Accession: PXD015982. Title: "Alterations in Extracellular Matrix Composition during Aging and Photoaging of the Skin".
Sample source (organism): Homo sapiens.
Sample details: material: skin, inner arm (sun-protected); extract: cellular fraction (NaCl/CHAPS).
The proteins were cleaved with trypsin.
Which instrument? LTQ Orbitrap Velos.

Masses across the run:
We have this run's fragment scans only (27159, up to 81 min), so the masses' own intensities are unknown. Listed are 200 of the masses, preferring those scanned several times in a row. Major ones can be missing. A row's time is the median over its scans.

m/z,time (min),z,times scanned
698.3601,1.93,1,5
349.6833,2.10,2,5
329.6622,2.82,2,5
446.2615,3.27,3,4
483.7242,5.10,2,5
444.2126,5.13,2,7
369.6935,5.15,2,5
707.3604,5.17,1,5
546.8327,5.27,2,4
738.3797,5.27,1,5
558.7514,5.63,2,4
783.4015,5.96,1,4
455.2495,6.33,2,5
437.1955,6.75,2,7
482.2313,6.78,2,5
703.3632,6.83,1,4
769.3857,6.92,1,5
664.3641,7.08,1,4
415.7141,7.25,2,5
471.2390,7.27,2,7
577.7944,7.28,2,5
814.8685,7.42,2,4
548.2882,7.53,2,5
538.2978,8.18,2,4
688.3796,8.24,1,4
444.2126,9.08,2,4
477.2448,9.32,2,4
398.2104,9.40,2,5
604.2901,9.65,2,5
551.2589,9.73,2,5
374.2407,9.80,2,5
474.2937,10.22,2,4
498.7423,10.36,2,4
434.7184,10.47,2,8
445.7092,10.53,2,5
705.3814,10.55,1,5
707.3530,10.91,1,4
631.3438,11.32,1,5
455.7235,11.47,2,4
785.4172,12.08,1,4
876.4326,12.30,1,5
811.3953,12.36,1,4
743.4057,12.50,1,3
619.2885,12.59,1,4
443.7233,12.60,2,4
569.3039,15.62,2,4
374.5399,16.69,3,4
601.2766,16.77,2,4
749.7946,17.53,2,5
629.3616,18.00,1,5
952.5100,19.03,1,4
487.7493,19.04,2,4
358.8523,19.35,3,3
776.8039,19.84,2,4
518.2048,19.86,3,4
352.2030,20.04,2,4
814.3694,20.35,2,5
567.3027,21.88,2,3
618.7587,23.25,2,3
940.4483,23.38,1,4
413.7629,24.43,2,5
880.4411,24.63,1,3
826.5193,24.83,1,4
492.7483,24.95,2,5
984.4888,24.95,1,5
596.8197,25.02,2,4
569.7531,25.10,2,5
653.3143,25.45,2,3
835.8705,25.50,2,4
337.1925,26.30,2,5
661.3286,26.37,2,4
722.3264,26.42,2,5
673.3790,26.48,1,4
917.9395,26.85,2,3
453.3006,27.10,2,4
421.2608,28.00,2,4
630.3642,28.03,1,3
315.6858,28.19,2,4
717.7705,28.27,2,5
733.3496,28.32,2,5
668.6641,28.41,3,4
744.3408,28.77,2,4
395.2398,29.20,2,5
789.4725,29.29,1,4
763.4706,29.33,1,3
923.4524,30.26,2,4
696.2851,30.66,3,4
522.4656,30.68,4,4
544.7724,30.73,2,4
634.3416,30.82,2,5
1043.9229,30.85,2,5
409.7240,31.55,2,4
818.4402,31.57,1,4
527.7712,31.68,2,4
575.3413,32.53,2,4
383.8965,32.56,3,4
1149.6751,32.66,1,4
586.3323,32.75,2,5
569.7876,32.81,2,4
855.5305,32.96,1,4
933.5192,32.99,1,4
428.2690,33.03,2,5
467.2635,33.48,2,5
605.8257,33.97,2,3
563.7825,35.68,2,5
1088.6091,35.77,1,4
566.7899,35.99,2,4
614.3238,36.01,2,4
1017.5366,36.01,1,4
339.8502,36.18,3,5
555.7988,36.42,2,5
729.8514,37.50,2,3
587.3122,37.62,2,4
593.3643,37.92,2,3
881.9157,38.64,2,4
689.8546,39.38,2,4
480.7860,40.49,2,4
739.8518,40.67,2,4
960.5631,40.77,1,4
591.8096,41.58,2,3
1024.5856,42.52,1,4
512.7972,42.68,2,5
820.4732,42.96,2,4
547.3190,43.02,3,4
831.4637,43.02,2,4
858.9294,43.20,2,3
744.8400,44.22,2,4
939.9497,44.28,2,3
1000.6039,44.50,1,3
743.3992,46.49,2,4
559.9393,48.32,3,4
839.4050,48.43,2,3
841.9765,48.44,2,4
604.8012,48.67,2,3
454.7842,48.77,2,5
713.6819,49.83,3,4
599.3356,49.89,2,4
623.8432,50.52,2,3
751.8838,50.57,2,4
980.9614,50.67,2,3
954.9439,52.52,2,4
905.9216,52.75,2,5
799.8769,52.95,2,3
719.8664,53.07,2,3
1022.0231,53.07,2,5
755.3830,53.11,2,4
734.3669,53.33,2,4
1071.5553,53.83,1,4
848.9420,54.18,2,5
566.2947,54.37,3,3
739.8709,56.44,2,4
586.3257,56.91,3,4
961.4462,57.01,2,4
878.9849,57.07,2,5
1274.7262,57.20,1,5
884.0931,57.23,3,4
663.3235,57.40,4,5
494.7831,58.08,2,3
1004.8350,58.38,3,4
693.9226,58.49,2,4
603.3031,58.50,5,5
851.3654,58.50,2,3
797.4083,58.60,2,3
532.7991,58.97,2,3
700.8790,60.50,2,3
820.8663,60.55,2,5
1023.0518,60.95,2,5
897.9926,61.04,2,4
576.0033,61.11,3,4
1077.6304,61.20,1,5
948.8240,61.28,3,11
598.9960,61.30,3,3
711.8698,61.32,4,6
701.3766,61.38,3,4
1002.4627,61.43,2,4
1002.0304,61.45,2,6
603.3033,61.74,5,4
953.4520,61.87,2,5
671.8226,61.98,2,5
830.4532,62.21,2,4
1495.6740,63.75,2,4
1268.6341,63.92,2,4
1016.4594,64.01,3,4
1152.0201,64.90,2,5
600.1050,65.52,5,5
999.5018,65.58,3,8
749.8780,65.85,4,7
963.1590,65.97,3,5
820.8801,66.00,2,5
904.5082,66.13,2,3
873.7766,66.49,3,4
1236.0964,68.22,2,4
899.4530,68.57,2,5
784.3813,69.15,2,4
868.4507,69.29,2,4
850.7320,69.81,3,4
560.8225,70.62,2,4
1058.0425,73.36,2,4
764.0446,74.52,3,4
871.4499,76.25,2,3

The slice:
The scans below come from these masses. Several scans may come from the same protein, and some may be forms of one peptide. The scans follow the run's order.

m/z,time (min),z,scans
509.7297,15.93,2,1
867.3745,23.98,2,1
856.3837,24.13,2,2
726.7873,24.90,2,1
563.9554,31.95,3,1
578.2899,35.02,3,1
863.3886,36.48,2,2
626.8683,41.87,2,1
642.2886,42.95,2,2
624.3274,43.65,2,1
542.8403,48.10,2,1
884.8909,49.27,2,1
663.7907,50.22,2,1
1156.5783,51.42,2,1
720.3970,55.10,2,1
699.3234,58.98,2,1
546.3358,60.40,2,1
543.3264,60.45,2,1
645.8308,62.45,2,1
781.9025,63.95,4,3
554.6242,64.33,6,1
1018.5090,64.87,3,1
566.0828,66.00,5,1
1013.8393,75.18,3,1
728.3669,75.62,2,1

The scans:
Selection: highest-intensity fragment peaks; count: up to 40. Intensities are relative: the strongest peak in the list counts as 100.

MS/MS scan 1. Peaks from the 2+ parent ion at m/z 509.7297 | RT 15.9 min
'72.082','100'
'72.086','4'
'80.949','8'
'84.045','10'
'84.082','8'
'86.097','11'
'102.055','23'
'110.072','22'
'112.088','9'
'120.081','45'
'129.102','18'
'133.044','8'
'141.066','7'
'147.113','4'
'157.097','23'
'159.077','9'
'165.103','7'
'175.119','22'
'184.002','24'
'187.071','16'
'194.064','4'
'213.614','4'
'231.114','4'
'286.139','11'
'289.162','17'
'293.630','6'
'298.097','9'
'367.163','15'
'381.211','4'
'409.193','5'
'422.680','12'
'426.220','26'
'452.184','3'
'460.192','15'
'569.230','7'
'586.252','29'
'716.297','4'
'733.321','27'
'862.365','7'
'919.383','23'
Interpreted peaks: {"y1": 175.119, "y2": 289.162, "y3": 426.220, "y4": 586.252, "y4(2+)": 293.630, "y5": 733.321, "y5(2+)": 367.163, "y6": 862.365, "y7": 919.383, "y7(2+)": 460.192, "b2": 157.097, "b3": 286.139, "y3-17": 409.193, "y4-17": 569.230, "y5-17": 716.297, "a2": 129.102, "internal GE-28": 159.077, "internal GE": 187.071, "internal C(cam)H": 298.097, "imm. V": 72.082, "imm. E-18": 84.045, "imm. E": 102.055, "imm. H": 110.072, "imm. R-17": 112.088, "imm. F": 120.081, "imm. C(cam)": 133.044}
Match: VGEFC(cam)HNR
Assignment confidence: 0.99
From: Ubiquitin-like modifier-activating enzyme 1 (UBA1, P22314)

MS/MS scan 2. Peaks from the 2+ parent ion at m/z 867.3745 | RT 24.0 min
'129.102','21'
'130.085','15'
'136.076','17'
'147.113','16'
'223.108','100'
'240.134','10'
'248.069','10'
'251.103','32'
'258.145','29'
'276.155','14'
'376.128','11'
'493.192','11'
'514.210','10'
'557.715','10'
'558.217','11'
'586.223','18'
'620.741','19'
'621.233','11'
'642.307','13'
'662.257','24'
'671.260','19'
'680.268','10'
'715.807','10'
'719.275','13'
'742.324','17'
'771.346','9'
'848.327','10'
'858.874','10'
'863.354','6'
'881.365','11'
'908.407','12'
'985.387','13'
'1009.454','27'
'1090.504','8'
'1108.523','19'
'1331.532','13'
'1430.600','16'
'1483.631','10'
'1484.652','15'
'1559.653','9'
Interpreted peaks: {"y1": 147.113, "y2": 276.155, "y7": 771.346, "y8": 908.407, "y9": 1009.454, "y10": 1108.523, "y13": 1483.631, "y13(2+)": 742.324, "b2": 251.103, "b9(2+)": 557.715, "b10(2+)": 586.223, "b12(2+)": 680.268, "y1-18": 129.102, "y1-17": 130.085, "y2-18": 258.145, "y10-18": 1090.504, "b11-18(2+)": 620.741, "b11-17(2+)": 621.233, "b12-18(2+)": 671.260, "a2": 223.108, "internal SC(cam)": 248.069, "internal SC(cam)Q": 376.128, "imm. Y": 136.076, "b9(2+) iso1": 558.217}
Match: SYSC(cam)QVTHEGSTVEK with a sodium ion in place of a proton (+21.982 Da); the site is not settled
Assignment confidence: 0.90
From: Immunoglobulin lambda-1 light chain (P0DOX8) (or a close relative)

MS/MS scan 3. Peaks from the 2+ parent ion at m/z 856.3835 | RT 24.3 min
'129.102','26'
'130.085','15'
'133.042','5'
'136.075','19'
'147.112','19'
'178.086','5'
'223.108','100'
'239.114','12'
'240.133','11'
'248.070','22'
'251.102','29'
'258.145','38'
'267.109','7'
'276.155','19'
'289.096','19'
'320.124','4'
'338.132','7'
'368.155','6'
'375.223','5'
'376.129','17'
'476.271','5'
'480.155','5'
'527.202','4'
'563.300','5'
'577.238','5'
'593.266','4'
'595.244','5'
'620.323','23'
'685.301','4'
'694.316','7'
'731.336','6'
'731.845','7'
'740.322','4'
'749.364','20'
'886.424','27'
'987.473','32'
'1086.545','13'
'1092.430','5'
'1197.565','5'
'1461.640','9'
Relative to scan 2, the neutral mass is about 21.98 Da lighter. The peaks in common include scan 2's b2, y1 and y2. Moved by the same mass: scan 2's y7 to 749.364, y8 to 886.424, y9 to 987.473, y10 to 1086.545, y13 to 1461.640.
Interpreted peaks: {"y1": 147.112, "y2": 276.155, "y3": 375.223, "y4": 476.271, "y5": 563.300, "y6": 620.323, "y7": 749.364, "y8": 886.424, "y9": 987.473, "y10": 1086.545, "y13": 1461.640, "y13(2+)": 731.336, "b2": 251.102, "b3": 338.132, "b9": 1092.430, "y1-18": 129.102, "y1-17": 130.085, "y2-18": 258.145, "y11-17": 1197.565, "b3-18": 320.124, "b4-18": 480.155, "a2": 223.108, "internal TH": 239.114, "internal SC(cam)": 248.070, "internal HE": 267.109, "internal C(cam)Q": 289.096, "internal THE": 368.155, "internal SC(cam)Q": 376.129, "imm. C(cam)": 133.042, "imm. Y": 136.075, "y13(2+) iso1": 731.845}
Match: SYSC(cam)QVTHEGSTVEK
Assignment confidence: 0.99
From: Immunoglobulin lambda-1 light chain (P0DOX8) (or a close relative)

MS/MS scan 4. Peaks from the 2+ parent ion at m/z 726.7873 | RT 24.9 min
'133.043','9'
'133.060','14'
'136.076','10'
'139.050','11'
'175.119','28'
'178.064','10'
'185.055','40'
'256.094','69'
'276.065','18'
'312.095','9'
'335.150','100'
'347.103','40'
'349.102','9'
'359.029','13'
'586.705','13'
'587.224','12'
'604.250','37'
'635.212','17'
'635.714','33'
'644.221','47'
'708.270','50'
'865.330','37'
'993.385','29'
Interpreted peaks: {"y1": 175.119, "y2": 335.150, "y5": 604.250, "y7": 865.330, "y8": 993.385, "b2": 276.065, "b3": 347.103, "y5-17": 587.224, "imm. C(cam)": 133.043}
Match: DC(cam)AIQTC(cam)PGDC(cam)R
Assignment confidence: 0.99
From: Tenascin-X (TNXB, P22105)

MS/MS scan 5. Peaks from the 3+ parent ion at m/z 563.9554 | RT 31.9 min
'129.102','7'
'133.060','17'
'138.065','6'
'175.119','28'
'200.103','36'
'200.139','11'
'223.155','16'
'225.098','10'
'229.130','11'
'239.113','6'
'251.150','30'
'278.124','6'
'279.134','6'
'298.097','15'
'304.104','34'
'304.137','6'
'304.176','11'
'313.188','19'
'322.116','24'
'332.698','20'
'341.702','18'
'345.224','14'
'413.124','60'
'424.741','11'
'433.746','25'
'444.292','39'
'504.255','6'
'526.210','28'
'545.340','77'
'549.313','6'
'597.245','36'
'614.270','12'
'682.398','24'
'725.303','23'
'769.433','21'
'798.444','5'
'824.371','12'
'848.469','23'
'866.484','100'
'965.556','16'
Interpreted peaks: {"y1": 175.119, "y3": 345.224, "y4": 444.292, "y5": 545.340, "y6": 682.398, "y6(2+)": 341.702, "y7": 769.433, "y8": 866.484, "y8(2+)": 433.746, "y9": 965.556, "b3": 413.124, "b4": 526.210, "b5": 597.245, "b6": 725.303, "b7": 824.371, "y2-17": 229.130, "y6-18(2+)": 332.698, "y8-18": 848.469, "y8-18(2+)": 424.741, "internal AQ": 200.103, "internal HL-28": 223.155, "internal SH": 225.098, "internal HT": 239.113, "internal HL": 251.150, "internal C(cam)H": 298.097, "internal LAQ": 313.188}
Match: DC(cam)HLAQVPSHTVVAR
Assignment confidence: 0.99
From: Serotransferrin (TF, P02787)

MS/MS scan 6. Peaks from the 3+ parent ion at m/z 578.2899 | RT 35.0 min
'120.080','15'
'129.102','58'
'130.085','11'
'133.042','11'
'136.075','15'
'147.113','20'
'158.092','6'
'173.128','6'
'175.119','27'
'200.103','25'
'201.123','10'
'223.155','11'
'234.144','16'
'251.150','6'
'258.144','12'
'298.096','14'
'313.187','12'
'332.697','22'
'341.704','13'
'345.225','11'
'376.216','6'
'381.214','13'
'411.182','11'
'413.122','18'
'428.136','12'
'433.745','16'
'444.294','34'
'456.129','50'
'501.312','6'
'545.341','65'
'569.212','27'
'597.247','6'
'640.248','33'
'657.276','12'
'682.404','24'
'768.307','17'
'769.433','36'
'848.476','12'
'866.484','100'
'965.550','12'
Relative to scan 5, this peptide measures about 43.00 Da heavier. Shared peaks include scan 5's y4, y5, y6, y6(2+), y7, y8, y8(2+) and y9. Shifted by that mass: that scan's b3 to 456.129, b4 to 569.212, b5 to 640.248, b6 to 768.307.
Interpreted peaks: {"y1": 175.119, "y3": 345.225, "y4": 444.294, "y5": 545.341, "y6": 682.404, "y6(2+)": 341.704, "y7": 769.433, "y8": 866.484, "y8(2+)": 433.745, "y9": 965.550, "b3": 456.129, "b4": 569.212, "b5": 640.248, "b6": 768.307, "y1-17": 158.092, "y6-18(2+)": 332.697, "y7-18(2+)": 376.216, "y8-18": 848.476, "a3": 428.136, "internal TV-28": 173.128, "internal AQ": 200.103, "internal TV": 201.123, "internal HL-28": 223.155, "internal HL": 251.150, "internal C(cam)H": 298.096, "internal LAQ": 313.187, "internal C(cam)HL": 411.182, "imm. C(cam)": 133.042}
Match: (carb)-DC(cam)HLAQVPSHTVVAR
Assignment confidence: 0.90
From: Serotransferrin (TF, P02787)

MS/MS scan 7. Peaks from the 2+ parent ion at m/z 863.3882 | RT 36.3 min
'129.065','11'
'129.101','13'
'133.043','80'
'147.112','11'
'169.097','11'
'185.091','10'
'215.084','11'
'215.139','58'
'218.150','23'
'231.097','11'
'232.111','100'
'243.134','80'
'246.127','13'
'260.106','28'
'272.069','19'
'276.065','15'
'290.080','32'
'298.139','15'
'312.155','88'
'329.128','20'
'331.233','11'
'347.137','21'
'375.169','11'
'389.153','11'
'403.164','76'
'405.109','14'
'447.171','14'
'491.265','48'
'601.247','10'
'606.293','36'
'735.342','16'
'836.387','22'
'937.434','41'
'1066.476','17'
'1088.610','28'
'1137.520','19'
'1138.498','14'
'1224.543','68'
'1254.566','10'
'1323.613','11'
Interpreted peaks: {"y1": 147.112, "y2": 218.150, "y3": 331.233, "y4": 491.265, "y5": 606.293, "y6": 735.342, "y7": 836.387, "y8": 937.434, "y9": 1066.476, "y10": 1137.520, "y11": 1224.543, "y12": 1323.613, "b2": 243.134, "b3": 403.164, "y1-18": 129.101, "a2": 215.139, "a3": 375.169, "internal ET": 231.097, "internal C(cam)V-28": 232.111, "internal C(cam)V": 260.106, "internal EC(cam)-18": 272.069, "internal DC(cam)": 276.065, "internal EC(cam)": 290.080, "internal C(cam)VS-18": 329.128, "internal C(cam)VS": 347.137, "internal EC(cam)V": 389.153, "internal EDC(cam)": 405.109, "internal TTED": 447.171, "imm. C(cam)": 133.043}
Match: IEC(cam)VSAETTEDC(cam)IAK
Assignment confidence: 0.99
From: Serotransferrin (TF, P02787)

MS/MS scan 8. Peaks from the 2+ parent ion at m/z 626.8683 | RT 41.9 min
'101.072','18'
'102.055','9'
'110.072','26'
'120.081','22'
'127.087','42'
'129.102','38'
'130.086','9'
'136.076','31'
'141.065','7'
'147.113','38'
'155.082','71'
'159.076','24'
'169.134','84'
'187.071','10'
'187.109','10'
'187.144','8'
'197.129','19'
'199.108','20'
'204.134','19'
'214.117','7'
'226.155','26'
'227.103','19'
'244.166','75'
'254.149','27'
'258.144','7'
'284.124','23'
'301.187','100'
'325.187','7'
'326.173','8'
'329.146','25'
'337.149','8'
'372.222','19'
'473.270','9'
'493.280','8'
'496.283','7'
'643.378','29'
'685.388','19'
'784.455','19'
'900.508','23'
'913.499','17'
Interpreted peaks: {"y1": 147.113, "y2": 204.134, "y3": 301.187, "y4": 372.222, "y5": 473.270, "y7": 643.378, "y10": 900.508, "b3": 254.149, "y1-17": 130.086, "y2-17": 187.109, "b6-18": 493.280, "a2": 129.102, "a3": 226.155, "internal VSA": 258.144}
Match: VGPVSAVGLTAPGK
Assignment confidence: 0.99
From: Tenascin-X (TNXB, P22105)

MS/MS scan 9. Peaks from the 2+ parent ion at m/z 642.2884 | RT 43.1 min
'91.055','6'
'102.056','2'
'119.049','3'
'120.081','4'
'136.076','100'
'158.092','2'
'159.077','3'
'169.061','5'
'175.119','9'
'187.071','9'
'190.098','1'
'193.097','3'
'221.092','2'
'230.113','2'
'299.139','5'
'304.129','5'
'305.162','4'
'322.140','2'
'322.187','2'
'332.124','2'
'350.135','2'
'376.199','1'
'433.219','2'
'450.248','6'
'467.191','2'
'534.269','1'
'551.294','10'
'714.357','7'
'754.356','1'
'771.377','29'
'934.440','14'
Interpreted peaks: {"y1": 175.119, "y2": 322.187, "y4": 450.248, "y5": 551.294, "y6": 714.357, "y7": 771.377, "y8": 934.440, "b2": 187.071, "b3": 350.135, "y1-17": 158.092, "y2-17": 305.162, "y3-17": 376.199, "y4-17": 433.219, "y5-17": 534.269, "y7-17": 754.356, "b2-18": 169.061, "b3-18": 332.124, "a1": 102.056, "a2": 159.077, "a3": 322.140, "internal GY-28": 193.097, "internal GY": 221.092, "internal TGA": 230.113, "imm. F": 120.081, "imm. Y": 136.076}
Match: EGYYGYTGAFR
Assignment confidence: 0.99
From: Serotransferrin (TF, P02787)

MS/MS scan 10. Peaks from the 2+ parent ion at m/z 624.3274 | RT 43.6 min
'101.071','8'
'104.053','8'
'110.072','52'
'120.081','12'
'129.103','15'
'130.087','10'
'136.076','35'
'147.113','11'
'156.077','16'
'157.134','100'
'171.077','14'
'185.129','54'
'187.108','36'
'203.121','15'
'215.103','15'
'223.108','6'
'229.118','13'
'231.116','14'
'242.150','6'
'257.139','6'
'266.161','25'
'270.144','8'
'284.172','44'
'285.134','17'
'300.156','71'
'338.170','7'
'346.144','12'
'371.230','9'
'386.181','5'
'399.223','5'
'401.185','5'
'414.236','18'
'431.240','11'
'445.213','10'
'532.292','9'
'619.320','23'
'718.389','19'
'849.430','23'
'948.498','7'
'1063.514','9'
Interpreted peaks: {"y1": 147.113, "y2": 284.172, "y3": 431.240, "y4": 532.292, "y5": 619.320, "y6": 718.389, "y7": 849.430, "y8": 948.498, "b2": 185.129, "b3": 300.156, "b4": 399.223, "y1-18": 129.103, "y1-17": 130.087, "y2-18": 266.161, "a2": 157.134, "a4": 371.230, "internal VS": 187.108, "internal VM-28": 203.121, "internal DV": 215.103, "internal LD": 229.118, "internal VM": 231.116, "internal FH-28": 257.139, "internal FH": 285.134, "internal DVM": 346.144, "internal TFH": 386.181, "internal DVMV": 445.213, "imm. M": 104.053, "imm. H": 110.072, "imm. F": 120.081}
Match: ALDVMVSTFHK
Assignment confidence: 0.99
From: Protein S100-A4 (S100A4, P26447)

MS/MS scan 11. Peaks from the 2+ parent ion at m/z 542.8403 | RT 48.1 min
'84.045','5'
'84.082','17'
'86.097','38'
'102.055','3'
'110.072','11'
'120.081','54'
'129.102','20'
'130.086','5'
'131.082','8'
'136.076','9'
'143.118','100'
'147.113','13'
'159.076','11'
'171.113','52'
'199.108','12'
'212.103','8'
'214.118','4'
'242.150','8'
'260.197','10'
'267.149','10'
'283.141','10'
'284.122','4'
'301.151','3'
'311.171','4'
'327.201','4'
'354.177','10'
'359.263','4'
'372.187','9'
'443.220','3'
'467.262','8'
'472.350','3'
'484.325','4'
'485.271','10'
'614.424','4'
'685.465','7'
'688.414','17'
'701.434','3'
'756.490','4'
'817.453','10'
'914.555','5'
Interpreted peaks: {"y1": 147.113, "y2": 260.197, "y3": 359.263, "y4": 472.350, "y6": 614.424, "y7": 685.465, "y8": 756.490, "b2": 171.113, "b3": 242.150, "y1-18": 129.102, "y1-17": 130.086, "b4-18": 311.171, "a2": 143.118, "internal AS-28": 131.082, "internal AS": 159.076, "internal AAA": 214.118, "internal ASAA": 301.151, "internal AAAL": 327.201, "imm. K-17": 84.082, "imm. L/I": 86.097}
Match: AVASAAAALVLK
Assignment confidence: 0.99
From: Talin-1 (TLN1, Q9Y490)

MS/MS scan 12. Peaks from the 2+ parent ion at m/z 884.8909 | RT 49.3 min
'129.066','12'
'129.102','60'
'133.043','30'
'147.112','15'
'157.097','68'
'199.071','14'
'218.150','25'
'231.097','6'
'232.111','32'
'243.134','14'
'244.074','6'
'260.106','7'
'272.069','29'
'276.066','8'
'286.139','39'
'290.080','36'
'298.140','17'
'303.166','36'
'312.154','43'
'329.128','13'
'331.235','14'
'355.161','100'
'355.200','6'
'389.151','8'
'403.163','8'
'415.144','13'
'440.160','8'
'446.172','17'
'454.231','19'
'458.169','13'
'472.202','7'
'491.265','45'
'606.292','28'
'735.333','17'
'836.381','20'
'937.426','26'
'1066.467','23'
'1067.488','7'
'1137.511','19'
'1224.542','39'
Against scan 7, the neutral mass is about 43.01 Da heavier. The peaks in common include scan 7's y4, y5, y6, y7, y8, y9, y10 and y11. Moved by the same mass: that scan's b2 to 286.139, b3 to 446.172.
Interpreted peaks: {"y1": 147.112, "y2": 218.150, "y3": 331.235, "y4": 491.265, "y5": 606.292, "y6": 735.333, "y7": 836.381, "y8": 937.426, "y9": 1066.467, "y10": 1137.511, "y11": 1224.542, "b1": 157.097, "b2": 286.139, "b3": 446.172, "a1": 129.102, "internal ET": 231.097, "internal C(cam)V-28": 232.111, "internal C(cam)V": 260.106, "internal EC(cam)-18": 272.069, "internal DC(cam)": 276.066, "internal EC(cam)": 290.080, "internal EC(cam)V": 389.151, "imm. C(cam)": 133.043}
Match: (carb)-IEC(cam)VSAETTEDC(cam)IAK
Assignment confidence: 0.85
From: Serotransferrin (TF, P02787)

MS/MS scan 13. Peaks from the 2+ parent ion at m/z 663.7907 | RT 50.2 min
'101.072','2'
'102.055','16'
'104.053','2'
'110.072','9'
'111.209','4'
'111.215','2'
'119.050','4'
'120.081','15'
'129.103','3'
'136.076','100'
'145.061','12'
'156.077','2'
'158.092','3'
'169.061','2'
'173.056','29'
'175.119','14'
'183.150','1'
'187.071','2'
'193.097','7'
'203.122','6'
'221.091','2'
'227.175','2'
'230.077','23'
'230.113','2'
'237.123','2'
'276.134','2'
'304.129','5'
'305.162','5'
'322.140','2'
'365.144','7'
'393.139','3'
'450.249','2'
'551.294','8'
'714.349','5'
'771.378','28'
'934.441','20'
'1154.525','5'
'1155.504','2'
Relative to scan 9, the neutral mass is about 43.00 Da heavier. Recurring here: scan 9's y1, y4, y5, y7 and y8. Shifted by that mass: scan 9's b2 to 230.077, b3 to 393.139.
Interpreted peaks: {"y1": 175.119, "y4": 450.249, "y5": 551.294, "y7": 771.378, "y8": 934.441, "y10": 1154.525, "b1": 173.056, "b2": 230.077, "b3": 393.139, "y1-17": 158.092, "y2-17": 305.162, "a1": 145.061, "a3": 365.144, "internal GY-28": 193.097, "internal GY": 221.091, "internal TGA": 230.113, "internal GAF": 276.134, "internal GYT-18": 304.129, "internal GYT": 322.140, "imm. E": 102.055, "imm. F": 120.081, "imm. Y": 136.076}
Match: (carb)-EGYYGYTGAFR
Assignment confidence: 0.90
From: Serotransferrin (TF, P02787)

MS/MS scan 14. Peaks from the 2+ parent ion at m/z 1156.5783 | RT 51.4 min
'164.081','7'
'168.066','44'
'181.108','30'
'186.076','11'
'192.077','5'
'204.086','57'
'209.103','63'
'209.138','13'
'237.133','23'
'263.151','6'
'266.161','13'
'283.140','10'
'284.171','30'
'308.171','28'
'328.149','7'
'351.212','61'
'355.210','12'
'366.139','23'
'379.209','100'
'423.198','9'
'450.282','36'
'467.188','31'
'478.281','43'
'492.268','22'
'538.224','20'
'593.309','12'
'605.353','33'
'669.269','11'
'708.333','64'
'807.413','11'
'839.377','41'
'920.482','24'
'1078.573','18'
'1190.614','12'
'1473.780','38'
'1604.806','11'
Interpreted peaks: {"y2": 284.171, "y3": 355.210, "y4": 492.268, "y5": 605.353, "y7": 807.413, "y8": 920.482, "y10": 1078.573, "y14": 1473.780, "y15": 1604.806, "b4": 379.209, "b5": 478.281, "b6": 593.309, "b7": 708.333, "b8": 839.377, "y2-18": 266.161, "a4": 351.212, "a5": 450.282, "internal AH-28": 181.108, "internal AH": 209.103, "internal HV-28": 209.138, "internal HV": 237.133, "internal PNA": 283.140, "internal VAH": 308.171, "internal AHVD": 423.198, "internal HVDD": 467.188}
Match: AVAHVDDMPNALSALSDLHAHK
Assignment confidence: 0.99
From: Hemoglobin subunit alpha (HBA1, P69905) (or a close relative)

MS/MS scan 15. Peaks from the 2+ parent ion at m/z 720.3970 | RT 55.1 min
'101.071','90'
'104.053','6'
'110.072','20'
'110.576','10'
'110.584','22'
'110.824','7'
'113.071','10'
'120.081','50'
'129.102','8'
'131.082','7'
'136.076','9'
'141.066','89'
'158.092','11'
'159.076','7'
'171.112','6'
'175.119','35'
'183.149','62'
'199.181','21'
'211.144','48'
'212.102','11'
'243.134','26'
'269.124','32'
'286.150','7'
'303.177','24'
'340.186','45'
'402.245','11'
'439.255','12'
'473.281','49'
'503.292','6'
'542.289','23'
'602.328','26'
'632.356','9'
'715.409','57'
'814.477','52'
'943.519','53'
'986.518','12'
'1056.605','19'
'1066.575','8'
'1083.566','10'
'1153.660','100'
Interpreted peaks: {"y1": 175.119, "y2": 303.177, "y3": 402.245, "y4": 473.281, "y5": 602.328, "y6": 715.409, "y7": 814.477, "y8": 943.519, "y9": 1056.605, "y10": 1153.660, "b2": 159.076, "y1-17": 158.092, "y2-17": 286.150, "y11-18(2+)": 632.356, "b2-18": 141.066, "b3-18": 269.124, "a2": 131.082, "internal AV": 171.112, "internal PL-28": 183.149, "internal PL": 211.144, "internal LE": 243.134, "internal PLE": 340.186, "internal PLEV": 439.255, "imm. Q": 101.071}
Match: GTQPLEVLEAVQR
Assignment confidence: 0.99
From: Ubiquitin-like modifier-activating enzyme 1 (UBA1, P22314)

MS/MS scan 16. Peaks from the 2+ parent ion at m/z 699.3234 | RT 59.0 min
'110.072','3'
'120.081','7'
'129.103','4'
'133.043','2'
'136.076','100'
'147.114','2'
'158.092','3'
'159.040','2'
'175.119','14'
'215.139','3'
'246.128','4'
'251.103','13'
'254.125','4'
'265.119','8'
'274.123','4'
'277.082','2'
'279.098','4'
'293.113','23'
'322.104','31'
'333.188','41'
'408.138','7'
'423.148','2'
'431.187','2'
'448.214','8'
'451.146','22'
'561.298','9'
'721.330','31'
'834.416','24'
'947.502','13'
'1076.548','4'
Interpreted peaks: {"y1": 175.119, "y3": 333.188, "y4": 448.214, "y5": 561.298, "y6": 721.330, "y7": 834.416, "y8": 947.502, "y9": 1076.548, "b1": 159.040, "b2": 322.104, "b3": 451.146, "y1-17": 158.092, "y4-17": 431.187, "a3": 423.148, "internal LC(cam)-28": 246.128, "internal YE-28": 265.119, "internal LC(cam)": 274.123, "internal YE": 293.113, "imm. C(cam)": 133.043, "imm. Y": 136.076}
Match: (carb)-DYELLC(cam)LDGTR
Assignment confidence: 0.90
From: Serotransferrin (TF, P02787)

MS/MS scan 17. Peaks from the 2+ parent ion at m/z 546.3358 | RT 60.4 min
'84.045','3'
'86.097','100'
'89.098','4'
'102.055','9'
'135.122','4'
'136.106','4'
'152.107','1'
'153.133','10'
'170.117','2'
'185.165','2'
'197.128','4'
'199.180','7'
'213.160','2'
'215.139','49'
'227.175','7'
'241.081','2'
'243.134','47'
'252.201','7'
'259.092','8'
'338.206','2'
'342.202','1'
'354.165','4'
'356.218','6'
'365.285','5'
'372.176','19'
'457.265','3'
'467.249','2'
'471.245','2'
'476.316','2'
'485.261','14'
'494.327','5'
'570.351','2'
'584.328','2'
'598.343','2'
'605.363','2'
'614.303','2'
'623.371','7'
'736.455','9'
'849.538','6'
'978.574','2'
Interpreted peaks: {"y1": 153.133, "y2": 252.201, "y3": 365.285, "y4": 494.327, "y5": 623.371, "y6": 736.455, "y7": 849.538, "y8": 978.574, "b2": 243.134, "b3": 356.218, "b5": 598.343, "y1-18": 135.122, "y1-17": 136.106, "y4-18": 476.316, "y5-18": 605.363, "b3-18": 338.206, "a2": 215.139, "a5": 570.351, "internal LV-28": 185.165, "internal IL-28": 199.180, "internal LV": 213.160, "internal IL": 227.175, "internal EE-18": 241.081, "internal EE": 259.092, "internal ELV": 342.202, "internal LEE-18": 354.165, "internal LEE": 372.176, "internal EELV": 471.245, "internal EILE": 485.261, "imm. E-18": 84.045, "imm. L/I": 86.097, "imm. E": 102.055}
Match: LEILEELVK(+6)
Assignment confidence: 0.99
From: Tenascin-X (TNXB, P22105)

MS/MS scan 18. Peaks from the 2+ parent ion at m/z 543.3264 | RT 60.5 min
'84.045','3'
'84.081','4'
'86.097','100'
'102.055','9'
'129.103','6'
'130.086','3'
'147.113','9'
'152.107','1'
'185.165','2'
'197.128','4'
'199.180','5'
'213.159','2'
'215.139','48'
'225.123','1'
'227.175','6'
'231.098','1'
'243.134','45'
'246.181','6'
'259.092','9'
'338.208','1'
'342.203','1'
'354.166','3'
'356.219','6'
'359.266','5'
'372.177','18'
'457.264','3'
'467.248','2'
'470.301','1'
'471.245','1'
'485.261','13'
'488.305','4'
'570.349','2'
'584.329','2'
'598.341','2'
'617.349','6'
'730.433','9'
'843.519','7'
Against scan 17, the neutral mass is about 6.02 Da lighter. The peaks in common include scan 17's b2, b3 and b5. Shifted by that mass: that scan's y1 to 147.113, y2 to 246.181, y3 to 359.266, y4 to 488.305, y5 to 617.349.
Interpreted peaks: {"y1": 147.113, "y2": 246.181, "y3": 359.266, "y4": 488.305, "y5": 617.349, "y6": 730.433, "y7": 843.519, "b2": 243.134, "b3": 356.219, "b5": 598.341, "y1-18": 129.103, "y1-17": 130.086, "y4-18": 470.301, "b2-18": 225.123, "b3-18": 338.208, "a2": 215.139, "a5": 570.349, "internal LV-28": 185.165, "internal IL-28": 199.180, "internal LV": 213.159, "internal IL": 227.175, "internal EE-28": 231.098, "internal EE": 259.092, "internal ELV": 342.203, "internal LEE-18": 354.166, "internal LEE": 372.177, "internal EELV": 471.245, "internal EILE": 485.261, "imm. E-18": 84.045, "imm. K-17": 84.081, "imm. L/I": 86.097, "imm. E": 102.055}
Match: LEILEELVK
Assignment confidence: 0.99
From: Tenascin-X (TNXB, P22105)

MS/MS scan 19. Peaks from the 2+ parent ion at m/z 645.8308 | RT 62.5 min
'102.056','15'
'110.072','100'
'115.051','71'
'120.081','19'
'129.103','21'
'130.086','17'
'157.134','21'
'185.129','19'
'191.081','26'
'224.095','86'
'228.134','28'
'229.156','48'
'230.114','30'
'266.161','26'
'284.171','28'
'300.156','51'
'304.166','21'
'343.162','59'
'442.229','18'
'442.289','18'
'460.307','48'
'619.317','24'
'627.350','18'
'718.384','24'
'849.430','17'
Relative to scan 10, this peptide measures about 43.01 Da heavier. The peaks in common include scan 10's y2, y5, y6 and y7. Shifted by that mass: that scan's b2 to 228.134, b3 to 343.162, b4 to 442.229.
Interpreted peaks: {"y2": 284.171, "y5": 619.317, "y6": 718.384, "y7": 849.430, "b1": 115.051, "b2": 228.134, "b3": 343.162, "b4": 442.229, "y1-18": 129.103, "y1-17": 130.086, "y2-18": 266.161, "imm. H": 110.072, "imm. F": 120.081}
Match: (carb)-ALDVMVSTFHK
Assignment confidence: 0.80
From: Protein S100-A4 (S100A4, P26447), if the peptide is right

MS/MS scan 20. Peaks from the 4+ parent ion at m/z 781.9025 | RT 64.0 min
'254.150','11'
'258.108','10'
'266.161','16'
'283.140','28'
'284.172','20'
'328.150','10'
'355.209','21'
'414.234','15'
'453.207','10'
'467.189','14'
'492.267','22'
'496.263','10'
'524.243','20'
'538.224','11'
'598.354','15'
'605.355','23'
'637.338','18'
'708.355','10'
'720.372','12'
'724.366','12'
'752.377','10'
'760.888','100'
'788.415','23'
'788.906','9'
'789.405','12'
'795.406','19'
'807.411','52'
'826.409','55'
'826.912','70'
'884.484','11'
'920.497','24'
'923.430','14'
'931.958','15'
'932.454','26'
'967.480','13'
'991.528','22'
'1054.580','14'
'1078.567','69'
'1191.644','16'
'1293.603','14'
Against scan 14, the neutral mass is about 812.44 Da heavier. The peaks in common include scan 14's y2, y3, y4, y5, y7, y8 and y10. Shifted by that mass: that scan's b4 to 1191.644 (b12 here).
Interpreted peaks: {"y2": 284.172, "y3": 355.209, "y4": 492.267, "y5": 605.355, "y6": 720.372, "y7": 807.411, "y8": 920.497, "y9": 991.528, "y9(2+)": 496.263, "y10": 1078.567, "b4": 414.234, "b6": 598.354, "b9": 884.484, "b11": 1054.580, "b12": 1191.644, "b15(2+)": 760.888, "b16(2+)": 826.409, "b18(2+)": 931.958, "b19(2+)": 967.480, "y2-18": 266.161, "y7-18": 789.405, "b15-17(2+)": 752.377, "b18-17(2+)": 923.430, "internal ADA": 258.108, "internal PNA": 283.140, "internal SDLH": 453.207, "internal HVDD": 467.189, "b16(2+) iso1": 826.912, "b18(2+) iso1": 932.454}
Match: KVADALTNAVAHVDDMPNALSALSDLHAHK
Assignment confidence: 0.99
From: Hemoglobin subunit alpha (HBA1, P69905) (or a close relative)

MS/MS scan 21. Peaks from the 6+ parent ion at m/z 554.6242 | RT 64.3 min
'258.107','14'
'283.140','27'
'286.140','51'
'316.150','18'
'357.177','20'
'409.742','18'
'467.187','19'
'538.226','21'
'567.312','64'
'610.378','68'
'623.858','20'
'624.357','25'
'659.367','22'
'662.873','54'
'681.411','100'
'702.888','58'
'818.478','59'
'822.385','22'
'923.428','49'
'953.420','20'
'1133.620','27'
Interpreted peaks: {"y4": 610.378, "y5": 681.411, "y6": 818.478, "y6(2+)": 409.742, "y9": 1133.620, "y9(2+)": 567.312, "y10(2+)": 623.858, "y11(2+)": 659.367, "y12(2+)": 702.888, "b3": 286.140, "b4": 357.177, "internal ADA": 258.107, "internal PNA": 283.140, "internal LSD": 316.150, "internal HVDD": 467.187, "y10(2+) iso1": 624.357}
Match: VADALTNAVAHVDDMPNALSALSDLHAHK(cam)LR
Assignment confidence: 0.30
Other contenders: VADALTNAVAHVDDMPNALSALSDLHAH(cam)KLR (confidence 0.05)
The fragments leave the site open.
From: Hemoglobin subunit alpha (HBA1, P69905) (or a close relative), if the peptide is right

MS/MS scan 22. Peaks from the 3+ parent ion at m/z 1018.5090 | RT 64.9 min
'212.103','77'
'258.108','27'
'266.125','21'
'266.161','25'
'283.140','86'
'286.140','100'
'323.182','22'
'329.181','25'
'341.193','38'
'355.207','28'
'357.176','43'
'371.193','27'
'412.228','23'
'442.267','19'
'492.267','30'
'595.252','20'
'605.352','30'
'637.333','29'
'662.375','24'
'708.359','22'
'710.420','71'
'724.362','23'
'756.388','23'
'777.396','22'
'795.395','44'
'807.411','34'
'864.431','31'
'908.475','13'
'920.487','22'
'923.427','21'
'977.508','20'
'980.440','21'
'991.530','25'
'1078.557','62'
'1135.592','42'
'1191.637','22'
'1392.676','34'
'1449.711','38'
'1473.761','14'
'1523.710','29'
Interpreted peaks: {"y3": 355.207, "y4": 492.267, "y5": 605.352, "y7": 807.411, "y8": 920.487, "y9": 991.530, "y10": 1078.557, "y11": 1191.637, "y14": 1473.761, "b3": 286.140, "b4": 357.176, "b8": 756.388, "b14": 1449.711, "y2-18": 266.161, "b10-18": 908.475, "b18-17(2+)": 923.427, "a4": 329.181, "internal ADA": 258.108, "internal PNA": 283.140, "internal ADAL": 371.193}
Match: VADALTNAVAH(cam)VDDMPNALSALSDLHAHK
Assignment confidence: 0.25
Other contenders: VADALTNAVAHVDD(cam)MPNALSALSDLHAHK (confidence 0.05); VADALTNAVAHVD(cam)DMPNALSALSDLHAHK (confidence 0.05)
The fragments leave the site open.
From: Hemoglobin subunit alpha (HBA1, P69905) (or a close relative), if the peptide is right

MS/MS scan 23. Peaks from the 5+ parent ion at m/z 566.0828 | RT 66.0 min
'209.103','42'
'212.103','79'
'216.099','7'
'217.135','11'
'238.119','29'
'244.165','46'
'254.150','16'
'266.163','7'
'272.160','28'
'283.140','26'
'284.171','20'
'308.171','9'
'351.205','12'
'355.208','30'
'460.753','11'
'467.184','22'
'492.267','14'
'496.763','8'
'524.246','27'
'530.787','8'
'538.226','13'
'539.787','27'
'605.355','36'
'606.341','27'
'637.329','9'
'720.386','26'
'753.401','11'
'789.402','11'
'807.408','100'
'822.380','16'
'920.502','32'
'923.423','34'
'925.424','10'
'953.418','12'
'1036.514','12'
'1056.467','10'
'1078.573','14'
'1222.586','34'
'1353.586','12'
Against scan 20, this peptide measures about 298.20 Da lighter. Recurring here: that scan's y2, y3, y4, y5, y6, y7, y8 and y10.
Interpreted peaks: {"y2": 284.171, "y3": 355.208, "y4": 492.267, "y5": 605.355, "y6": 720.386, "y7": 807.408, "y8": 920.502, "y8(2+)": 460.753, "y10": 1078.573, "y10(2+)": 539.787, "b10(2+)": 496.763, "b12": 1222.586, "b13": 1353.586, "y2-18": 266.163, "y7-18": 789.402, "y10-18(2+)": 530.787, "a3": 272.160, "internal AH": 209.103, "internal PN": 212.103, "internal TN": 216.099, "internal PNA": 283.140, "internal VAH": 308.171}
Match: DALTNAVAHVDDMPNALSALSDLHAHK
Assignment confidence: 0.90
From: Hemoglobin subunit alpha (HBA1, P69905) (or a close relative)

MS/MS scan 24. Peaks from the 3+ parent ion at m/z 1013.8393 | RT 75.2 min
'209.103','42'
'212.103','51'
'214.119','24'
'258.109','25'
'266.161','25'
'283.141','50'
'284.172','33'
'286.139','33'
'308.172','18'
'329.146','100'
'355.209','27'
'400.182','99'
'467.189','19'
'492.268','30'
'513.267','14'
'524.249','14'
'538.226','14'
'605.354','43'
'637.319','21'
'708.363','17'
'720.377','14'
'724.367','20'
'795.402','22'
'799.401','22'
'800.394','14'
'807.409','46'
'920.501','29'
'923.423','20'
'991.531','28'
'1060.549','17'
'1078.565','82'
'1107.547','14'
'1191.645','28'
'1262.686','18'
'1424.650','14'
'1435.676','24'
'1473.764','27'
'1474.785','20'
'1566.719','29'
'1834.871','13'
Relative to scan 20, the neutral mass is about 85.08 Da lighter. Shared peaks include that scan's y3, y4, y5, y6, y7, y8, y9 and y10. Shifted by that mass: that scan's b4 to 329.146 (b3 here), b6 to 513.267 (b5 here), b9 to 799.401 (b8 here).
Interpreted peaks: {"y2": 284.172, "y3": 355.209, "y4": 492.268, "y5": 605.354, "y6": 720.377, "y7": 807.409, "y8": 920.501, "y9": 991.531, "y10": 1078.565, "y11": 1191.645, "y12": 1262.686, "y14": 1473.764, "y17": 1834.871, "b2": 214.119, "b3": 329.146, "b4": 400.182, "b5": 513.267, "b8": 799.401, "b14": 1435.676, "b15": 1566.719, "y2-18": 266.161, "y10-18": 1060.549, "internal AH": 209.103, "internal PN": 212.103, "internal ADA": 258.109, "internal PNA": 283.141, "internal VAH": 308.172, "internal HVDD": 467.189}
Match: (carb)-VADALTNAVAHVDDMPNALSALSDLHAHK
Assignment confidence: 0.85
From: Hemoglobin subunit alpha (HBA1, P69905) (or a close relative)

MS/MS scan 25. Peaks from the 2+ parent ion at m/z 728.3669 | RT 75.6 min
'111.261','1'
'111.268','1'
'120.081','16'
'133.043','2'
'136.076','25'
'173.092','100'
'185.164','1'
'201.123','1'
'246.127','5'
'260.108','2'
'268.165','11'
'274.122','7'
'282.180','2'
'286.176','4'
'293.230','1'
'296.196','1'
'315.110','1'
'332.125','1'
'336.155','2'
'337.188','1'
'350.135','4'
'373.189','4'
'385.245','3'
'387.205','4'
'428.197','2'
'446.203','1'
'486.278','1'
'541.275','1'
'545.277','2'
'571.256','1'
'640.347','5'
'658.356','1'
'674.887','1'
Interpreted peaks: {"y3": 336.155, "b2": 173.092, "b3": 286.176, "b4": 385.245, "b5": 545.277, "b6": 658.356, "b3-18": 268.165, "b6-18": 640.347, "internal IS": 201.123, "internal C(cam)L-28": 246.127, "internal VC(cam)": 260.108, "internal C(cam)L": 274.122, "internal SDF-18": 332.125, "internal SDF": 350.135, "internal LVC(cam)": 373.189, "internal C(cam)LI": 387.205, "internal LVC(cam)L": 486.278, "imm. F": 120.081, "imm. C(cam)": 133.043, "imm. Y": 136.076}
Match: ATLVC(cam)LISDFYPG
Assignment confidence: 0.99
From: Immunoglobulin lambda-1 light chain (P0DOX8) (or a close relative)

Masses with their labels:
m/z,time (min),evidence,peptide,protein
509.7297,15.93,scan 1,VGEFC(cam)HNR,UBA1
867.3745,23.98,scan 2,SYSC(cam)QVTHEGSTVEK with a sodium ion in place of a proton (+21.982 Da) (unlocalised),Immunoglobulin lambda-1 light chain (P0DOX8) (or a close relative)
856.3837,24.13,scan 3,SYSC(cam)QVTHEGSTVEK,Immunoglobulin lambda-1 light chain (P0DOX8) (or a close relative)
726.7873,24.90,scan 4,DC(cam)AIQTC(cam)PGDC(cam)R,TNXB
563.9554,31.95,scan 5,DC(cam)HLAQVPSHTVVAR,TF
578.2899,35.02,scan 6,(carb)-DC(cam)HLAQVPSHTVVAR,TF
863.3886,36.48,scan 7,IEC(cam)VSAETTEDC(cam)IAK,TF
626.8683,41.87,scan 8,VGPVSAVGLTAPGK,TNXB
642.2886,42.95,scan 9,EGYYGYTGAFR,TF
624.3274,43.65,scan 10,ALDVMVSTFHK,S100A4
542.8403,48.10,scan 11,AVASAAAALVLK,TLN1
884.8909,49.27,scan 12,(carb)-IEC(cam)VSAETTEDC(cam)IAK,TF
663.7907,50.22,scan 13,(carb)-EGYYGYTGAFR,TF
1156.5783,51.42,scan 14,AVAHVDDMPNALSALSDLHAHK,HBA1 (or a close relative)
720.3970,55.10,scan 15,GTQPLEVLEAVQR,UBA1
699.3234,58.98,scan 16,(carb)-DYELLC(cam)LDGTR,TF
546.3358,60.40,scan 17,LEILEELVK(+6),TNXB
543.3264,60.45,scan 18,LEILEELVK,TNXB
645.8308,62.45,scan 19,(carb)-ALDVMVSTFHK (uncertain),"S100A4, if the peptide is right"
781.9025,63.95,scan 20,KVADALTNAVAHVDDMPNALSALSDLHAHK,HBA1 (or a close relative)
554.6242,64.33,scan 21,VADALTNAVAHVDDMPNALSALSDLHAHK(cam)LR (only a guess),"HBA1 (or a close relative), if the peptide is right"
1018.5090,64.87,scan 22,VADALTNAVAH(cam)VDDMPNALSALSDLHAHK (only a guess),"HBA1 (or a close relative), if the peptide is right"
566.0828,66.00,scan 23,DALTNAVAHVDDMPNALSALSDLHAHK,HBA1 (or a close relative)
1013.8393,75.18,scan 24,(carb)-VADALTNAVAHVDDMPNALSALSDLHAHK,HBA1 (or a close relative)
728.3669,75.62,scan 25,ATLVC(cam)LISDFYPG,Immunoglobulin lambda-1 light chain (P0DOX8) (or a close relative)

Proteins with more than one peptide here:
- Scans 1 and 15: 2 peptides of Ubiquitin-like modifier-activating enzyme 1 (UBA1, P22314). These scans cover residues 175-182 and 681-693 of its 1058 residues.
- Scans 2, 3 and 25: 2 peptides of Immunoglobulin lambda-1 light chain (P0DOX8). These scans cover residues 134-146 and 194-208 of its 216 residues. Each could also come from a close relative.
- Scans 4, 8, 17 and 18: 3 peptides of Tenascin-X (TNXB, P22105). These scans cover residues 107-115, 713-724 and 2271-2284 of its 4244 residues.
- Scans 5, 6, 7, 9, 12, 13 and 16: 4 peptides of Serotransferrin (TF, P02787). These scans cover residues 259-273, 385-399, 531-541 and 577-587 of its 698 residues.
- Scans 14, 20, 23 and 24: 4 peptides of Hemoglobin subunit alpha (HBA1, P69905). These scans cover residues 62-91 of its 142 residues. Scans 21 and 22 may belong here too.